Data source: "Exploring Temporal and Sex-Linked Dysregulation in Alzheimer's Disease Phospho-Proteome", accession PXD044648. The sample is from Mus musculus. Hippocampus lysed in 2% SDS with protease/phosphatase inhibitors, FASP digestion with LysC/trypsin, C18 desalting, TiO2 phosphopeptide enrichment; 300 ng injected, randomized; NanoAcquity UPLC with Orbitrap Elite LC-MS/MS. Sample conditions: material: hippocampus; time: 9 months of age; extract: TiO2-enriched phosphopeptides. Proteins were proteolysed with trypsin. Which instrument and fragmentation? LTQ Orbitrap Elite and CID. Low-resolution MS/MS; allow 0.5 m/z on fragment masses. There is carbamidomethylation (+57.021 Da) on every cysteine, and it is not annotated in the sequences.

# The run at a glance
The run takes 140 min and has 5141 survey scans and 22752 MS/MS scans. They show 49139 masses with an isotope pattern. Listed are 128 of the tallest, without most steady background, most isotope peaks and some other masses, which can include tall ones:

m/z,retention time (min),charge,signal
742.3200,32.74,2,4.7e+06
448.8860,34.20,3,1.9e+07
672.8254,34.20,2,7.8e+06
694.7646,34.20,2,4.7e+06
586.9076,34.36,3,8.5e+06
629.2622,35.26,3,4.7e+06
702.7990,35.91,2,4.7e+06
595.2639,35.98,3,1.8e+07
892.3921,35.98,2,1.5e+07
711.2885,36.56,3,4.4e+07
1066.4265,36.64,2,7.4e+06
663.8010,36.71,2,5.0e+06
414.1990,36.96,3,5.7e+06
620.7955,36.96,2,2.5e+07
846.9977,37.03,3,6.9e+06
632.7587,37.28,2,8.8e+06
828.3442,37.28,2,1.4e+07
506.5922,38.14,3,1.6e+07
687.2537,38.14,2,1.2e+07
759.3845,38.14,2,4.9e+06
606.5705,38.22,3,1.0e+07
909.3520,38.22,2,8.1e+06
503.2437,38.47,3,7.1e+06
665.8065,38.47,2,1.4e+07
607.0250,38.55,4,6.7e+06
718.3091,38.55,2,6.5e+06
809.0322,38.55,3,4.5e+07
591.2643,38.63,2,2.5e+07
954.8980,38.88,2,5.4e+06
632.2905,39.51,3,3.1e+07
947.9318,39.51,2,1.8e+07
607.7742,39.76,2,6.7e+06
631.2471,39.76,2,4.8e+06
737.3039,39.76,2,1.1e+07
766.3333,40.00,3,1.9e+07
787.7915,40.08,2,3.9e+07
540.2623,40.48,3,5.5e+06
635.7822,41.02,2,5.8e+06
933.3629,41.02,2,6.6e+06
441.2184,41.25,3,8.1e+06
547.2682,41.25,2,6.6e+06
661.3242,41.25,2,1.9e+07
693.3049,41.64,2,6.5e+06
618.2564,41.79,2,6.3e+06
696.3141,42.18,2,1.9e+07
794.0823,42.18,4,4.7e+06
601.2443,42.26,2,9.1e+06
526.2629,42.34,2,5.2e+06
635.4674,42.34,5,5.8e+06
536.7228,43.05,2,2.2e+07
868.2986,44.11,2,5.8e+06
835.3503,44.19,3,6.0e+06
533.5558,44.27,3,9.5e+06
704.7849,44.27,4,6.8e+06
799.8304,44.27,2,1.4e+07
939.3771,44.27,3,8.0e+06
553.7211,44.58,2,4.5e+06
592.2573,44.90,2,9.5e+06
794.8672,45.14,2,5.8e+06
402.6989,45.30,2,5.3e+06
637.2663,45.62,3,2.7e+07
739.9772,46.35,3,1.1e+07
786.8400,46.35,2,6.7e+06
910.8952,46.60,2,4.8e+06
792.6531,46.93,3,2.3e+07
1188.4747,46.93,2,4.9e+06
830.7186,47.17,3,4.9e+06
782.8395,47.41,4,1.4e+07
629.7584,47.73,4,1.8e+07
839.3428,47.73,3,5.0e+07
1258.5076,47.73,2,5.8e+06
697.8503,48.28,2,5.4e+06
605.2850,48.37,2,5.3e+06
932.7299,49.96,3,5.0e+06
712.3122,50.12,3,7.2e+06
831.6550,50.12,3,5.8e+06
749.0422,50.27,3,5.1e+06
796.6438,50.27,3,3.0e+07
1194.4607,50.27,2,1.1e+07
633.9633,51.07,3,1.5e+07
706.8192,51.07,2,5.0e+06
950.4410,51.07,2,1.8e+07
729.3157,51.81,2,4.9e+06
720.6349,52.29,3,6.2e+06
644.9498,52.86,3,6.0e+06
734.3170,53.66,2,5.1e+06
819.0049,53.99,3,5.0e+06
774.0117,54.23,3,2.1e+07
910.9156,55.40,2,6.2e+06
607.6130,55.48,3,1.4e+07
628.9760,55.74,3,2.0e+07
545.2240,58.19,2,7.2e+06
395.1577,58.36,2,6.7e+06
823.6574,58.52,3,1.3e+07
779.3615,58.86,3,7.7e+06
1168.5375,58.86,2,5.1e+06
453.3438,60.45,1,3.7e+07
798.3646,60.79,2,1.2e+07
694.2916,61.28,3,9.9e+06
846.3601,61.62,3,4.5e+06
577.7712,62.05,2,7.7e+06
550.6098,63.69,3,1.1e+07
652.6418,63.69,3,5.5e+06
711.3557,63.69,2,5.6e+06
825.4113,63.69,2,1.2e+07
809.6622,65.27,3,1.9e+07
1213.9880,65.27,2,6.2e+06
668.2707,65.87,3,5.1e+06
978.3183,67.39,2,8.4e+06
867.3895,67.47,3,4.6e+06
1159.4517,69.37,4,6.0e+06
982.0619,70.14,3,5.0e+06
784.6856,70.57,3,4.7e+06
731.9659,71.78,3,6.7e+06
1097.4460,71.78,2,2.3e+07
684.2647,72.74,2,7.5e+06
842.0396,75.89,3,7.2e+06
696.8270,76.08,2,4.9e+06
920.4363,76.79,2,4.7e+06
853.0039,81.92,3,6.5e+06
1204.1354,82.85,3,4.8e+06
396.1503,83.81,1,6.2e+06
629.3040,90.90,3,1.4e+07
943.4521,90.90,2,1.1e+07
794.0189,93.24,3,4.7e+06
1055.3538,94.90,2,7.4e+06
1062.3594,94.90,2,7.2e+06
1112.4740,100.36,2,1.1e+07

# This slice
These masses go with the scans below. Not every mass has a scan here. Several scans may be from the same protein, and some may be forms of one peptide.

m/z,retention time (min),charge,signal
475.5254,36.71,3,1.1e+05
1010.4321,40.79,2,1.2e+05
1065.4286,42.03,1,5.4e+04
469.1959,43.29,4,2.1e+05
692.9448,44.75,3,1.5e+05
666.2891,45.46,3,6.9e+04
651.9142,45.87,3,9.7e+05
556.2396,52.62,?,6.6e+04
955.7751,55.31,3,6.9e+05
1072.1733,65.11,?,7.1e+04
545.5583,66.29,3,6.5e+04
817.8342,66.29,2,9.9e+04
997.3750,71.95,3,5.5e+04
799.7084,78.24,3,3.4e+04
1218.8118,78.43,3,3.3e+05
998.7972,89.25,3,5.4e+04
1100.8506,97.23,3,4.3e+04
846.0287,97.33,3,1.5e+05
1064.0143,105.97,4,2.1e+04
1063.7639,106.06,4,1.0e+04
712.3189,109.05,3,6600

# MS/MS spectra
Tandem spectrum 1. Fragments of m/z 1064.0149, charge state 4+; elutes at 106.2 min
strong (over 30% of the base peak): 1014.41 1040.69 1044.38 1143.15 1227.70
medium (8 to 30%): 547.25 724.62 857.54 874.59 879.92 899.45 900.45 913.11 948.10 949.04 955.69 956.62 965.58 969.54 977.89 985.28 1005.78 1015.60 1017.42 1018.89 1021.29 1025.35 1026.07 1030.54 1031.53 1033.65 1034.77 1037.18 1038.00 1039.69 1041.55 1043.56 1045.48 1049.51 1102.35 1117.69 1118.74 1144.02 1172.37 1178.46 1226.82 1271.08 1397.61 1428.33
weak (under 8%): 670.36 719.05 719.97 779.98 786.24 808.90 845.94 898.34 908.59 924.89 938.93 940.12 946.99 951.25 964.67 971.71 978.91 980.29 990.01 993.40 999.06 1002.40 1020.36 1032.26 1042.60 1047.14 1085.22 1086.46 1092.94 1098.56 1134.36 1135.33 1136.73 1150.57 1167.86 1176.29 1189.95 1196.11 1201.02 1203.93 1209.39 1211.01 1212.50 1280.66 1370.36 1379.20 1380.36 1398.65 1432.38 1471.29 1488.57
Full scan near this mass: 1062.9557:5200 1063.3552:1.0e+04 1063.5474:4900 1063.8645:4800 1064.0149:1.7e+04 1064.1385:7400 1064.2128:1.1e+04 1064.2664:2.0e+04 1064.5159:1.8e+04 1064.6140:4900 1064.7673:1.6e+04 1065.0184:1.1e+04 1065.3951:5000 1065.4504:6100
Ion assignments: 899.45 [y9]; 724.62 [y14^2]; 955.69 [y18^2]; 1143.15 [y21^2 +PPT[Phospho]]; 1428.33 [y27^2]; 898.34 [b8]; 969.54 [b9 +A]; 1397.61 [b13]; 1172.37 [b22^2]; 1379.20 [y27-H3PO4^2]; 670.36 [b6-H2O]; 1178.46 [y22^2 or y23-H3PO4^2]; 1271.08 [y24^2 or b25-H3PO4^2]; 1039.69 [prec-H3PO4^4]; 1398.65 [b13 iso1]
Possible identities:
1) VECTPTPIAPSMLPAFSPAPPT[Phospho]PPTS[Phospho]PPCPPVVLSAAIAR picked at isotope +1 (confidence 50%)
2) VECTPTPIAPSMLPAFSPAPPTPPTS[Phospho]PPCPPVVLS[Phospho]AAIAR picked at isotope +1 (confidence 10%)
3) VECTPTPIAPSMLPAFSPAPPTPPT[Phospho]S[Phospho]PPCPPVVLSAAIAR picked at isotope +1 (confidence 5%)
4) VECTPTPIAPSMLPAFSPAPPT[Phospho]PPT[Phospho]SPPCPPVVLSAAIAR picked at isotope +1 (confidence 5%)
5) something else (confidence 30%)

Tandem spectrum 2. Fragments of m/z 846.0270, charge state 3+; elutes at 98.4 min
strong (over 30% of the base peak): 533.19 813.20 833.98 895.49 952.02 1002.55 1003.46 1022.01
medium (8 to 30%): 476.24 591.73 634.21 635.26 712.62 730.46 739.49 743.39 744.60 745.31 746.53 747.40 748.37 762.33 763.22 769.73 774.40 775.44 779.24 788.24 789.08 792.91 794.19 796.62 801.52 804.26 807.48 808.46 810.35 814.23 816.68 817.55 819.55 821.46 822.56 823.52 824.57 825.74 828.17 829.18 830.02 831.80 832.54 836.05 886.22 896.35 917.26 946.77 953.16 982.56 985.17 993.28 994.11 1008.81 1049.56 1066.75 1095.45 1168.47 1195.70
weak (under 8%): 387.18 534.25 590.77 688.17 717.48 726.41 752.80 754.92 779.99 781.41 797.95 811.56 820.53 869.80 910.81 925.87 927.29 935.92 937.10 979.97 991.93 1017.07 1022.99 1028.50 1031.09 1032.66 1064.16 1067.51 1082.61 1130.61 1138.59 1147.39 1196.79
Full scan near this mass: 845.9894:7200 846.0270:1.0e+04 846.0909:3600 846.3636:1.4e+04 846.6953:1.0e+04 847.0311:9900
Ion assignments: 476.24 [y4]; 533.19 [y5 +G]; 634.21 [y6 +T]; 747.40 [y7 +L]; 810.35 [b14^2]; 895.49 [b16^2 +AV]; 952.02 [b17^2 +L]; 1002.55 [b18^2 +T]; 1031.09 [b19^2 +G]; 1066.75 [b20^2 +A]; 1195.70 [b22^2 +EE]; 387.18 [y3-H2O]; 762.33 [b7-H2O]; 1022.01 [b19-H2O^2]; 813.20 [prec-H3PO4^3]; 534.25 [y5 iso1]; 635.26 [y6 iso1]
Possible identities:
1) YVEDTDGSS[Phospho]PEDLMAVLTGAEEK (confidence 50%)
2) YVEDTDGS[Phospho]SPEDLMAVLTGAEEK (confidence 35%)

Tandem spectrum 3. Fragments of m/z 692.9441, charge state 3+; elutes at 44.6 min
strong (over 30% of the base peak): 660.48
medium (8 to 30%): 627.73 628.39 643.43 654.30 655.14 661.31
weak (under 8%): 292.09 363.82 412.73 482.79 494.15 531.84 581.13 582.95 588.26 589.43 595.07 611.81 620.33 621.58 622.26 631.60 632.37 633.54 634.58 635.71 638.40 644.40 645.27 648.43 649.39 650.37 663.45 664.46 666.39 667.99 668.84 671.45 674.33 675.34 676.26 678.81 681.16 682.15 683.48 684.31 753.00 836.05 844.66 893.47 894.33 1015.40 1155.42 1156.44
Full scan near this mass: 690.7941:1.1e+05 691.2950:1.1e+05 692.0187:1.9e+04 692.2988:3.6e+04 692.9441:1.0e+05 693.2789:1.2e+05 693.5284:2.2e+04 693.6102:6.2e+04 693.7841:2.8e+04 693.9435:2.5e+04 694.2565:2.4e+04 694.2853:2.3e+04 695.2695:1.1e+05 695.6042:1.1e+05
Ion assignments: 412.73 [y7^2]; 531.84 [y9^2 +GT[Phospho]]; 893.47 [y15^2]; 627.73 [b10^2]; 363.82 [y7-H3PO4^2]; 482.79 [y9-H3PO4^2]; 1155.42 [b10-H3PO4]; 684.31 [b12-H3PO4^2]; 660.48 [prec-H3PO4^3]; 1156.44 [b10-H3PO4 iso1]
Possible identities:
1) YKNS[Phospho]LETVGT[Phospho]PDS[Phospho]GRGR (confidence 95%)

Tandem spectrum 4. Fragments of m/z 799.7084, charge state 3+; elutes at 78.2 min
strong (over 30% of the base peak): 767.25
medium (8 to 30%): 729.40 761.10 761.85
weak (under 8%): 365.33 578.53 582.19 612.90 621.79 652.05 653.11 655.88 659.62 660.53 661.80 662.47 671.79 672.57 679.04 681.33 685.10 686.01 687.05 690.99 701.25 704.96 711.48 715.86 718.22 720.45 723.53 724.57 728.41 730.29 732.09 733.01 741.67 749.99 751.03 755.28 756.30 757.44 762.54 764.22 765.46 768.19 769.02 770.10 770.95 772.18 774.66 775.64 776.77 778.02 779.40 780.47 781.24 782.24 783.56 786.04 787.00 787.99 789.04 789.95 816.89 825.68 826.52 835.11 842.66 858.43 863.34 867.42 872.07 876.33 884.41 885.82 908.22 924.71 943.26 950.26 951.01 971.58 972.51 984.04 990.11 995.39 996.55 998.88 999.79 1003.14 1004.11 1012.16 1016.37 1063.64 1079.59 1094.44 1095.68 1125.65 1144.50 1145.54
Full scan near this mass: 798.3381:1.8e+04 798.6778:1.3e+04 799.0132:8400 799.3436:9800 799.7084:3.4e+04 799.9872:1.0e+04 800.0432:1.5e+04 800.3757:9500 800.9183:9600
Ion assignments: 729.40 [y7]; 842.66 [y8 +L]; 971.58 [y9 +E]; 578.53 [y11^2 +PS]; 786.04 [b14-H3PO4^2]; 767.25 [prec-H3PO4^3]; 730.29 [y7 iso1]; 972.51 [y9 iso1]
Possible identities:
1) AEHICTYSLS[Phospho]PSELPVASVEK (confidence 85%)
2) something else (confidence 15%)

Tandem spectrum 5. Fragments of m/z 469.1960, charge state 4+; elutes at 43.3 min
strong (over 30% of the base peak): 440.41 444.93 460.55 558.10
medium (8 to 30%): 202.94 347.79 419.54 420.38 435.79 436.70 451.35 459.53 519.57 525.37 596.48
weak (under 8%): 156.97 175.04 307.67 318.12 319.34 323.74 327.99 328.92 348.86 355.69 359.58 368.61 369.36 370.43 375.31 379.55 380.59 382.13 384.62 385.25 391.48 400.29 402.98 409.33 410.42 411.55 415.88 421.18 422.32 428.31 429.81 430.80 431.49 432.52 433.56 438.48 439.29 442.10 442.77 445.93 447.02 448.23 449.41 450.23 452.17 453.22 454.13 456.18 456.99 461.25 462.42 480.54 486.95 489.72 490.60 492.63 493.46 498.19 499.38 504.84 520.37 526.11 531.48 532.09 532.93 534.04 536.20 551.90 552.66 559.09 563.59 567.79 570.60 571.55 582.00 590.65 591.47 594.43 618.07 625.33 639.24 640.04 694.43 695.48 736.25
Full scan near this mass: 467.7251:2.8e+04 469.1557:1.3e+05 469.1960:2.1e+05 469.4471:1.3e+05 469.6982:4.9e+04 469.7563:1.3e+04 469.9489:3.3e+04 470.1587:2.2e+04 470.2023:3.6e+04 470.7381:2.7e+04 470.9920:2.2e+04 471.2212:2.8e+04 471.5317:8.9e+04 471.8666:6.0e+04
Ion assignments: 694.43 [y6]; 347.79 [y6^2]; 460.55 [y8^2 +PE]; 519.57 [y13^3]; 558.10 [y14^3 +D]; 596.48 [y15^3 +D]; 202.94 [b2 +SD]; 318.12 [b3 +D]; 175.04 [a2]; 444.93 [prec-H3PO4^4]
Possible identities:
1) SDDS[Phospho]KSSS[Phospho]PEPVTHLK (confidence 25%)
2) SDDSKS[Phospho]SS[Phospho]PEPVTHLK (confidence 20%)
3) SDDS[Phospho]KS[Phospho]SSPEPVTHLK (confidence 15%)
4) SDDS[Phospho]KSS[Phospho]SPEPVTHLK (confidence 10%)
5) something else (confidence 30%)

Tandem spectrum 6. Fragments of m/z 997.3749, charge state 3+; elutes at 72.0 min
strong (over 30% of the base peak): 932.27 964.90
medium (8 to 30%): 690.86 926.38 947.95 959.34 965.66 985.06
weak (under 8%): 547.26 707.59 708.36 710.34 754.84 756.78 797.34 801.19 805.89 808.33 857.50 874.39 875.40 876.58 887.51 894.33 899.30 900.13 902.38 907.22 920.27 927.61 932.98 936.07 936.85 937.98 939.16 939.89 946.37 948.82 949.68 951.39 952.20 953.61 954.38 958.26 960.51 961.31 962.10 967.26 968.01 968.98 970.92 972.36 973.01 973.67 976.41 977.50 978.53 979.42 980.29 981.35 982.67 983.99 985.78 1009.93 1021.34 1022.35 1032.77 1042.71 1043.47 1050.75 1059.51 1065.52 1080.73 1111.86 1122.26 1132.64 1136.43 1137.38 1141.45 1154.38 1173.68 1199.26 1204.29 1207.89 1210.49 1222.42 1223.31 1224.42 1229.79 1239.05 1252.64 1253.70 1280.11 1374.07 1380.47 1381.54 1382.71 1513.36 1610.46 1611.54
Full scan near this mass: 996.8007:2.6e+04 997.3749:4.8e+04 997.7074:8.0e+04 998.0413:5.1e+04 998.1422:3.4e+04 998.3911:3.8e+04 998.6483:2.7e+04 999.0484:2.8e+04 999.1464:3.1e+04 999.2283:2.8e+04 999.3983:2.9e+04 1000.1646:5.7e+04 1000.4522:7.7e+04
Ion assignments: no ion series assigned
Possible identities: unassigned

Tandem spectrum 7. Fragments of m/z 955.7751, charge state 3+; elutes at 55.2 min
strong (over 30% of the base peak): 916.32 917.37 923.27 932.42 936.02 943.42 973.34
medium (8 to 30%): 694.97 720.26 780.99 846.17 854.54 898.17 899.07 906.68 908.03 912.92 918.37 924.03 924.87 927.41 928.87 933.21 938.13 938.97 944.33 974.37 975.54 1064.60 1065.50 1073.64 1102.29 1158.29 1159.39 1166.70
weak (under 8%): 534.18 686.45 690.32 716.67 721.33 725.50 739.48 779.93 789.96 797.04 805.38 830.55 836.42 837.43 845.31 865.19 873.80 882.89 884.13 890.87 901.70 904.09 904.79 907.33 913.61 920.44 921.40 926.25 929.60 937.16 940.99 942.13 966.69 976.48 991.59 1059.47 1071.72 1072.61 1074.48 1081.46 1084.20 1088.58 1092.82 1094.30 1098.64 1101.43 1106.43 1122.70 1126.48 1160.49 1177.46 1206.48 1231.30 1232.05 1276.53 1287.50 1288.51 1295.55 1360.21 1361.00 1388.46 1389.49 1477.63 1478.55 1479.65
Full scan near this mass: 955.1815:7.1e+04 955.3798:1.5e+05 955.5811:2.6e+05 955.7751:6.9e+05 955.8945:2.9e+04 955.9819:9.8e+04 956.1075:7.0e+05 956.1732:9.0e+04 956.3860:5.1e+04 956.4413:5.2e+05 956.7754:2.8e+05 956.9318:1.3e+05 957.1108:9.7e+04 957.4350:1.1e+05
Ion assignments: 534.18 [y4]; 720.26 [y6 +GE]; 916.32 [y8 +PV]; 973.34 [y9 +G]; 1101.43 [y10 +Q]; 1158.29 [y11 +G]; 1287.50 [y12 +E]; 1388.46 [y13 +T]; 694.97 [y13^2]; 779.93 [y15^2 +GI]; 1206.48 [b10]; 1477.63 [b13 +TGI]; 854.54 [b15^2 +TE]; 975.54 [b18^2 +GQG]; 1073.64 [b20^2 +PV]; 1102.29 [b21^2 +G]; 1166.70 [b22^2 +E]; 932.42 [b8-NH3]; 690.32 [b13-H3PO4^2]; 780.99 [b14-H2O^2]; 805.38 [b15-H3PO4^2]; 938.13 [b17-H2O^2]; 1064.60 [b20-H2O^2]; 898.17 [b17-H3PO4^2 or y8-H2O]; 923.27 [prec-H3PO4^3]; 721.33 [y6 iso1]; 974.37 [y9 iso1]; 1159.39 [y11 iso1]; 1389.49 [y13 iso1]; 1478.55 [b13 iso1]
Possible identities:
1) LTVENS[Phospho]PKQETGITEGQGPVGEEEEK (confidence 95%)
2) LT[Phospho]VENSPKQETGITEGQGPVGEEEEK (confidence 5%)

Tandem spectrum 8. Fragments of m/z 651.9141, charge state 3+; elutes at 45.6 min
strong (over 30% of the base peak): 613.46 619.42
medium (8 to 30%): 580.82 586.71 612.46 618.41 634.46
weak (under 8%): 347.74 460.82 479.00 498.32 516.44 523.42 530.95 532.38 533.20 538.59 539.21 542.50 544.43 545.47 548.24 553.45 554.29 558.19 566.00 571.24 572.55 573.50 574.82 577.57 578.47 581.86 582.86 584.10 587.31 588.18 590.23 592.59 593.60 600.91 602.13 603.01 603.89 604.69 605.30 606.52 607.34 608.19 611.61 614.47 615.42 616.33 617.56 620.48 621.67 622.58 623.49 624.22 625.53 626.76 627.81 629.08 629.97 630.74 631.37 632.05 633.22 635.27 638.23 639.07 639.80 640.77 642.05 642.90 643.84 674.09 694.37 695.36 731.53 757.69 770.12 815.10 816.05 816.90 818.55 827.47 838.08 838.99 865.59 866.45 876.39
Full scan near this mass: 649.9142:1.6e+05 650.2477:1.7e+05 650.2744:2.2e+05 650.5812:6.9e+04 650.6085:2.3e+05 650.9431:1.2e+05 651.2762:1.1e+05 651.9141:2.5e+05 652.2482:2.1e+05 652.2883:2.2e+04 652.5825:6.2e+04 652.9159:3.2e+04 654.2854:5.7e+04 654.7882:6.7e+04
Ion assignments: 694.37 [y6]; 619.42 [prec-H3PO4^3]; 695.36 [y6 iso1]
Possible identities:
1) SDDSKS[Phospho]S[Phospho]S[Phospho]PEPVTHLK (confidence 35%)
2) SDDS[Phospho]KSS[Phospho]S[Phospho]PEPVTHLK (confidence 30%)
3) S[Phospho]DDS[Phospho]KSSS[Phospho]PEPVTHLK (confidence 15%)
4) S[Phospho]DDSKSS[Phospho]S[Phospho]PEPVTHLK (confidence 5%)
5) something else (confidence 15%)

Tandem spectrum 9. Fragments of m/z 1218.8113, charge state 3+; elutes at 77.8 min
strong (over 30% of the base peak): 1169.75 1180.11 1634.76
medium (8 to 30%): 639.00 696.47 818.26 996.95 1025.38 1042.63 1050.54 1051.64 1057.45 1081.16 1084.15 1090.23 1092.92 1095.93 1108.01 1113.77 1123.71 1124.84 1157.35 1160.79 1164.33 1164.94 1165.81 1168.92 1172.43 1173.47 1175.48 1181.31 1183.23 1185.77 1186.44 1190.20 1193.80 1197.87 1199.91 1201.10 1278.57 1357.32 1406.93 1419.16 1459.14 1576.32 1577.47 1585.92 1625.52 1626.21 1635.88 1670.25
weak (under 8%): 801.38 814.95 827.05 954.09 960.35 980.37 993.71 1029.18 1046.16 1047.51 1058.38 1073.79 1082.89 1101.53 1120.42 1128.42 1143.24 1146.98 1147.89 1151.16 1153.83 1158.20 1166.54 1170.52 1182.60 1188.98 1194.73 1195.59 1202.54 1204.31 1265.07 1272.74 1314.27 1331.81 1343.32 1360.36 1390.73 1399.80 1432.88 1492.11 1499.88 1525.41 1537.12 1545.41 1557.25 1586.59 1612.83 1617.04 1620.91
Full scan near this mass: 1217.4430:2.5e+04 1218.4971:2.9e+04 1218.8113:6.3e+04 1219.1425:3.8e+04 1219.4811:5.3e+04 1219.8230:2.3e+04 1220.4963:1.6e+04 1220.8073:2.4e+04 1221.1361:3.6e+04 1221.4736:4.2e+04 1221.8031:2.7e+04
Ion assignments: 818.26 [y7]; 639.00 [y11^2]; 696.47 [y12^2 +D]; 1278.57 [y21^2]; 1634.76 [y31^2]; 1670.25 [y32^2 +A]; 1190.20 [b24^2]; 1419.16 [b28^2]; 801.38 [y7-NH3]; 1050.54 [y18-H3PO4^2]; 1537.12 [y30-H3PO4^2]; 1585.92 [y31-H3PO4^2 or y30^2]; 1186.44 [prec-H3PO4^3]
Possible identities:
1) [Acetyl]-AAMAPGGGGSGSGVNPFLS[Phospho]DS[Phospho]DEDDDEVAATEDRR (confidence 65%)
2) [Acetyl]-AAMAPGGGGS[Phospho]GSGVNPFLS[Phospho]DSDEDDDEVAATEDRR (confidence 5%)
3) [Acetyl]-AAMAPGGGGSGS[Phospho]GVNPFLS[Phospho]DSDEDDDEVAATEDRR (confidence 5%)
4) something else (confidence 25%)

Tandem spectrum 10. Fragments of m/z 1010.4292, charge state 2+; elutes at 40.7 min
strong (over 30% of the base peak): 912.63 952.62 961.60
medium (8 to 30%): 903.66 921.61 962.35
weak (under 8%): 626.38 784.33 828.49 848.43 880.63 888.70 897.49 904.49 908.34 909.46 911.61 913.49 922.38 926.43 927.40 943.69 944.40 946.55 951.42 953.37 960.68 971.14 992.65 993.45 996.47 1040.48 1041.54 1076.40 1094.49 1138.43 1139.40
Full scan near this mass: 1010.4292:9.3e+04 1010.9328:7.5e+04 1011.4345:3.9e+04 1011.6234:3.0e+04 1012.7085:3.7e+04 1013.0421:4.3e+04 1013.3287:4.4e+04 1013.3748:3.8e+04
Ion assignments: 926.43 [y8]; 1138.43 [y10 +PD]; 1094.49 [b10]; 828.49 [y8-H3PO4]; 1040.48 [y10-H3PO4]; 626.38 [b6-H3PO4]; 784.33 [b8-H3PO4]; 996.47 [b10-H3PO4]; 961.60 [prec-H3PO4^2]; 927.40 [y8 iso1]; 1139.40 [y10 iso1]
Possible identities:
1) NS[Phospho]LETVGTPDS[Phospho]GRGRGEK (confidence 45%)
2) NSLETVGT[Phospho]PDS[Phospho]GRGRGEK (confidence 30%)
3) NSLET[Phospho]VGTPDS[Phospho]GRGRGEK (confidence 10%)
4) something else (confidence 15%)

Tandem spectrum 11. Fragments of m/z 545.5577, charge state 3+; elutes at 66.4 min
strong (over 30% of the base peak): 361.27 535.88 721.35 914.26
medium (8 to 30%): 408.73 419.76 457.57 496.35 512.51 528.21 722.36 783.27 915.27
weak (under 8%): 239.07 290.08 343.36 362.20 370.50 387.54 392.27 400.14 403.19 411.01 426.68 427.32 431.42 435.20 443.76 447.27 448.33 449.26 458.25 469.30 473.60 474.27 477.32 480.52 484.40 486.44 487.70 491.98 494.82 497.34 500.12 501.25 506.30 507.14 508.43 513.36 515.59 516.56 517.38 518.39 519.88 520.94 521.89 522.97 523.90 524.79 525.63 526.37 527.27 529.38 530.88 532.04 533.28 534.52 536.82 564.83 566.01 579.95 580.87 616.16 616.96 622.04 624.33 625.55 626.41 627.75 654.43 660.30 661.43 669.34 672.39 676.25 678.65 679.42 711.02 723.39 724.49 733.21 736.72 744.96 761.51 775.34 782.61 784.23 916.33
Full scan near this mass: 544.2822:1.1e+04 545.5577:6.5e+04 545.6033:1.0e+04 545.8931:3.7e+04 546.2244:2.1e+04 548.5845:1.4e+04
Ion assignments: 477.32 [y4]; 624.33 [y5 +F]; 721.35 [y6 +P]; 361.27 [y6^2]; 426.68 [y7^2 +M]; 783.27 [b6]; 914.26 [b7 +M]; 506.30 [b8^2 +P]; 408.73 [b7-H3PO4^2]; 530.88 [b9-H3PO4^2]; 457.57 [b7^2 or b8-H3PO4^2]; 722.36 [y6 iso1]; 784.23 [b6 iso1]; 915.27 [b7 iso1]
Possible identities:
1) KQDS[Phospho]DEMPFGCIK (confidence 99%)

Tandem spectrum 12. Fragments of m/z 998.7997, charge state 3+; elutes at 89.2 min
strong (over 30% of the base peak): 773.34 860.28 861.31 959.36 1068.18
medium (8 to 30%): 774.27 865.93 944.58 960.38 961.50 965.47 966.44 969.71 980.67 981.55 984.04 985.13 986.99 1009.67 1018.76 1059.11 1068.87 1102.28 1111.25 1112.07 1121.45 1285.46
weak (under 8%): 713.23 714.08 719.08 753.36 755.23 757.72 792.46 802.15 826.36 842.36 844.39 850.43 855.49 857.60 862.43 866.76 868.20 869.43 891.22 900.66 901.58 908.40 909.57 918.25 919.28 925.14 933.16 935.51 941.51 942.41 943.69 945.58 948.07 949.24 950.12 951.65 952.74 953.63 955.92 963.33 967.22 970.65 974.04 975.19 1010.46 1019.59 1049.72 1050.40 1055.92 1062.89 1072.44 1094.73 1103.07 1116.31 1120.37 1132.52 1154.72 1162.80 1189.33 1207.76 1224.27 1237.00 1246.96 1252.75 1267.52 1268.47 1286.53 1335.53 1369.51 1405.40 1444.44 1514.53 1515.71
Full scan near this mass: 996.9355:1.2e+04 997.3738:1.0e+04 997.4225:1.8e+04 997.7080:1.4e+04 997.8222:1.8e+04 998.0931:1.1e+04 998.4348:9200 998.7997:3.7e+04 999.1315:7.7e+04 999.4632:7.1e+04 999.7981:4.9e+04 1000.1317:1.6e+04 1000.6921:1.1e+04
Ion assignments: 773.34 [y8]; 860.28 [y9 +S]; 959.36 [y10 +V]; 1072.44 [y11 +L]; 1285.46 [b11]; 1514.53 [b14 +SAA]; 1068.18 [b20^2]; 865.93 [b16-H2O^2]; 969.71 [b19-H3PO4^2]; 1009.67 [b19-H2O^2]; 1059.11 [b20-H2O^2]; 1018.76 [b19^2 or b20-H3PO4^2]; 1111.25 [b22-H3PO4^2 or b21^2]; 774.27 [y8 iso1]; 861.31 [y9 iso1]; 960.38 [y10 iso1]; 1286.53 [b11 iso1]; 1515.71 [b14 iso1]
Possible identities:
1) IYIDS[Phospho]PTNTSISAASFSSLVSPQGGDGSR (confidence 70%)
2) IY[Phospho]IDSPTNTSISAASFSSLVSPQGGDGSR (confidence 15%)
3) something else (confidence 15%)

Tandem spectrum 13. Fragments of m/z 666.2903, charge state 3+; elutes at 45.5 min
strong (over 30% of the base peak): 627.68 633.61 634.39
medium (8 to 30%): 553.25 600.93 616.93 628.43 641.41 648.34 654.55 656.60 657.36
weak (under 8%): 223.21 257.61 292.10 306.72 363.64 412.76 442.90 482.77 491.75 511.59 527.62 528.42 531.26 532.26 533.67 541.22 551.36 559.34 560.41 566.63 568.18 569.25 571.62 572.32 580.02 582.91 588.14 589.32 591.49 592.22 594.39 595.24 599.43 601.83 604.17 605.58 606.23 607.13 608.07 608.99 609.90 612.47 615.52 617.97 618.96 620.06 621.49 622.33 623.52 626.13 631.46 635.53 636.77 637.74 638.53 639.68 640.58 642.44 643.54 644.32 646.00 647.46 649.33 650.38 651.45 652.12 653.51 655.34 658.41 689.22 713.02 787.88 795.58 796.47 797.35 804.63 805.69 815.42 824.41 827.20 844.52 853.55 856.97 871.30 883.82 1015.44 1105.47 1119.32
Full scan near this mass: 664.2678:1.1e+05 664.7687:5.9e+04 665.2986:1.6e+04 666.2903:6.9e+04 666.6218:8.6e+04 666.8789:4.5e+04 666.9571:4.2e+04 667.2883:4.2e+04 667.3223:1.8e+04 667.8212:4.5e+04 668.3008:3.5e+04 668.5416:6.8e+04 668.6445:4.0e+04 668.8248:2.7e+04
Ion assignments: 491.75 [y9^2]; 656.60 [y12^2 +ETV]; 595.24 [y5-NH3]; 633.61 [prec-H3PO4^3]
Possible identities:
1) YKNS[Phospho]LETVGTPDS[Phospho]GRGR (confidence 75%)
2) YKNSLET[Phospho]VGTPDS[Phospho]GRGR (confidence 15%)
3) YKNSLETVGT[Phospho]PDS[Phospho]GRGR (confidence 10%)

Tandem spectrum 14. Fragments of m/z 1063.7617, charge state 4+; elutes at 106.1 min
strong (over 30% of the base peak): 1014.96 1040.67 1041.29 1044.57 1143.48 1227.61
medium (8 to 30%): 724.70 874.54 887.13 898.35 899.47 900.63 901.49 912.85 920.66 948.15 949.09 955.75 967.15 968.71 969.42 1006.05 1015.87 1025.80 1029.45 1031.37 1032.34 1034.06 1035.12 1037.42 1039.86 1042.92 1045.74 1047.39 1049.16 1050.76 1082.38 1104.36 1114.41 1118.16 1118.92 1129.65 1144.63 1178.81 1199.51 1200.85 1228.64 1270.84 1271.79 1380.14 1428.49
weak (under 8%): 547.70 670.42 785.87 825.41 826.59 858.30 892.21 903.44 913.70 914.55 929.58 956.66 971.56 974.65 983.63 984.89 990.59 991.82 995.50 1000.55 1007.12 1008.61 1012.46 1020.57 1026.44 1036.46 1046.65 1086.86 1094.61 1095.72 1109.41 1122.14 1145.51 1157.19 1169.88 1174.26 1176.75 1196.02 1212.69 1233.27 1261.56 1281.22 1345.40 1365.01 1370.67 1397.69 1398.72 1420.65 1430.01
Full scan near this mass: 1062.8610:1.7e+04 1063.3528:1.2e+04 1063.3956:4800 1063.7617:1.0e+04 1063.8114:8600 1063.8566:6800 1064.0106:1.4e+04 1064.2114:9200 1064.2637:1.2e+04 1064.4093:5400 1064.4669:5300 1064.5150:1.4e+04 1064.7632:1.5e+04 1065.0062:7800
Ion assignments: no ion series assigned
Possible identities: none found

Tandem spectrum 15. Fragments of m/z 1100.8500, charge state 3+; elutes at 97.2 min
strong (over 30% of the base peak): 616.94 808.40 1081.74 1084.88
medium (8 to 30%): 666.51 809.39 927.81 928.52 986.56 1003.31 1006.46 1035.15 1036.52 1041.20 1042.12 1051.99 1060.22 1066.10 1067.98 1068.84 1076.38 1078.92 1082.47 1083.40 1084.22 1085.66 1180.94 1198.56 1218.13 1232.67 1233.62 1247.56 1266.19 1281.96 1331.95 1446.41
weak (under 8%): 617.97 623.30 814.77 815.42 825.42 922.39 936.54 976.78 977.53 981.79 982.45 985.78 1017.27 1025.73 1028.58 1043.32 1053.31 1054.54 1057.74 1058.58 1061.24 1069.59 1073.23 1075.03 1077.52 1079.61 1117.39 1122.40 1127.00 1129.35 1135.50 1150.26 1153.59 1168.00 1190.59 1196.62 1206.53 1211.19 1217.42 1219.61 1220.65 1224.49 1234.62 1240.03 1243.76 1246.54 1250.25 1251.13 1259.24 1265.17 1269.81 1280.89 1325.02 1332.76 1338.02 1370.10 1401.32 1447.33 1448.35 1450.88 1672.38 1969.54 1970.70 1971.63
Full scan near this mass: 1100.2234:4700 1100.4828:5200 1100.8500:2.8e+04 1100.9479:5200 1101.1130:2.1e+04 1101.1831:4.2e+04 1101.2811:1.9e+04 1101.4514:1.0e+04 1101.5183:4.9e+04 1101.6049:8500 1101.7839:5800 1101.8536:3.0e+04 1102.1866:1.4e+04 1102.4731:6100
Ion assignments: 808.40 [y7]; 1036.52 [y9 +DL]; 1232.67 [y11 +PV]; 616.94 [y11^2]; 666.51 [y12^2 +V]; 928.52 [y17^2]; 1041.20 [y19^2 +PE]; 1446.41 [b13]; 1035.15 [b19^2]; 1190.59 [b22^2 +PVD]; 1073.23 [b10-H2O]; 1122.40 [b11-H3PO4]; 1084.22 [b21-H3PO4^2]; 809.39 [y7 iso1]; 1233.62 [y11 iso1]; 1447.33 [b13 iso1]
Possible identities:
1) VAGEAAET[Phospho]DS[Phospho]EPEPEPTVVPVDLPPLVVQR (confidence 90%)

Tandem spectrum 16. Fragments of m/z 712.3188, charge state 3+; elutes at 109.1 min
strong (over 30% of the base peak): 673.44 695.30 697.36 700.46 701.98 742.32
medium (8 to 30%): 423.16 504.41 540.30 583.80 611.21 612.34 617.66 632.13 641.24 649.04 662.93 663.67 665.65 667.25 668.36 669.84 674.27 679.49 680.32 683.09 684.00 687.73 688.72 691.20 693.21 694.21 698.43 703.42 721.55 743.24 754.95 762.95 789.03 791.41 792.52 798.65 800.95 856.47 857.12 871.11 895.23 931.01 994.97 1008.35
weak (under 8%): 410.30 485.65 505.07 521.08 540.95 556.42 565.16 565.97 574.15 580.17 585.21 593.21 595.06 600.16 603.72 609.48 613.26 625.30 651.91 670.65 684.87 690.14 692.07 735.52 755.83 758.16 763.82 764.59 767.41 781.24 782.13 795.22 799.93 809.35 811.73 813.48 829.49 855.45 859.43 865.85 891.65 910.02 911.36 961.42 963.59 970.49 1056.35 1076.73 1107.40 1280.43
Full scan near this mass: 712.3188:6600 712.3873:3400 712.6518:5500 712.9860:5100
Ion assignments: 423.16 [y3 +FEK]; 611.21 [y5 +GM]; 742.32 [y6 +M]; 855.45 [y7 +L]; 1056.35 [y9 +SN]; 695.30 [b6]; 895.23 [b8 +EA]; 1008.35 [b9 +L]; 540.30 [b10^2 +A]; 583.80 [b11^2 +S]; 1280.43 [b12 +N]; 697.36 [b13^2 +L]; 791.41 [b15^2 +MG]; 857.12 [b16^2 +M]; 994.97 [b18^2 +FE]; 593.21 [y5-H2O]; 667.25 [a6]; 612.34 [y5 iso1]; 743.24 [y6 iso1]
Possible identities:
1) VPS[Phospho]TETEALASNLMGMFEK (confidence 50%)
2) VPST[Phospho]ETEALASNLMGMFEK (confidence 30%)
3) VPSTET[Phospho]EALASNLMGMFEK (confidence 15%)

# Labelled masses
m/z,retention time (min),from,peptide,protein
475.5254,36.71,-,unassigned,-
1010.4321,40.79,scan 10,NS[Phospho]LETVGTPDS[Phospho]GRGRGEK (site uncertain),Syt7
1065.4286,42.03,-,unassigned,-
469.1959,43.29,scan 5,SDDS[Phospho]KSSS[Phospho]PEPVTHLK (only a guess),"Arhgap1, if the peptide is right"
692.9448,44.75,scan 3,YKNS[Phospho]LETVGT[Phospho]PDS[Phospho]GRGR,Syt7
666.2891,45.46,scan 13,YKNS[Phospho]LETVGTPDS[Phospho]GRGR (site uncertain),Syt7
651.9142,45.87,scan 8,SDDSKS[Phospho]S[Phospho]S[Phospho]PEPVTHLK (site uncertain),Arhgap1
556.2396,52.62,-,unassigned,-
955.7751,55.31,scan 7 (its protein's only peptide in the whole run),LTVENS[Phospho]PKQETGITEGQGPVGEEEEK (site uncertain),Denr (rests on one peptide)
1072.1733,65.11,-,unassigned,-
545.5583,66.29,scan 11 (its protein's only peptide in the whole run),KQDS[Phospho]DEMPFGCIK,Ttc3 (rests on one peptide)
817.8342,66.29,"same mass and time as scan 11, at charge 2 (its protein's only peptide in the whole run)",KQDS[Phospho]DEMPFGCIK,Ttc3 (rests on one peptide)
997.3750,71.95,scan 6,unassigned,-
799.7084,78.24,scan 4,AEHICTYSLS[Phospho]PSELPVASVEK,Rtn3
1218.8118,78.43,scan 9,[Acetyl]-AAMAPGGGGSGSGVNPFLS[Phospho]DS[Phospho]DEDDDEVAATEDRR (uncertain),"Relch, if the peptide is right"
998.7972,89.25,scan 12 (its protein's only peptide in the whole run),IYIDS[Phospho]PTNTSISAASFSSLVSPQGGDGSR (site uncertain),Smpd3 (rests on one peptide)
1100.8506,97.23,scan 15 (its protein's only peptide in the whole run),VAGEAAET[Phospho]DS[Phospho]EPEPEPTVVPVDLPPLVVQR,Bloc1s3 (rests on one peptide)
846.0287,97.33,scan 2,YVEDTDGSS[Phospho]PEDLMAVLTGAEEK (site uncertain),Rtn3
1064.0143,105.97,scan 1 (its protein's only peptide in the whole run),VECTPTPIAPSMLPAFSPAPPT[Phospho]PPTS[Phospho]PPCPPVVLSAAIAR picked at isotope +1 (uncertain),"Eif4g3, if the peptide is right (rests on one peptide)"
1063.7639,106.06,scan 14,unassigned,-
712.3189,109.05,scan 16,VPS[Phospho]TETEALASNLMGMFEK (site uncertain),Gdi1

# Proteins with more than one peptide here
- Scans 2 and 4: 2 peptides of Reticulon-3 (Rtn3, Q9ES97). These scans cover residues 208-228 and 589-611 of its 964 residues.
- Scans 3, 10 and 13: 2 peptides of Synaptotagmin-7 (Syt7, Q9R0N7). These scans cover residues 49-68 of its 403 residues.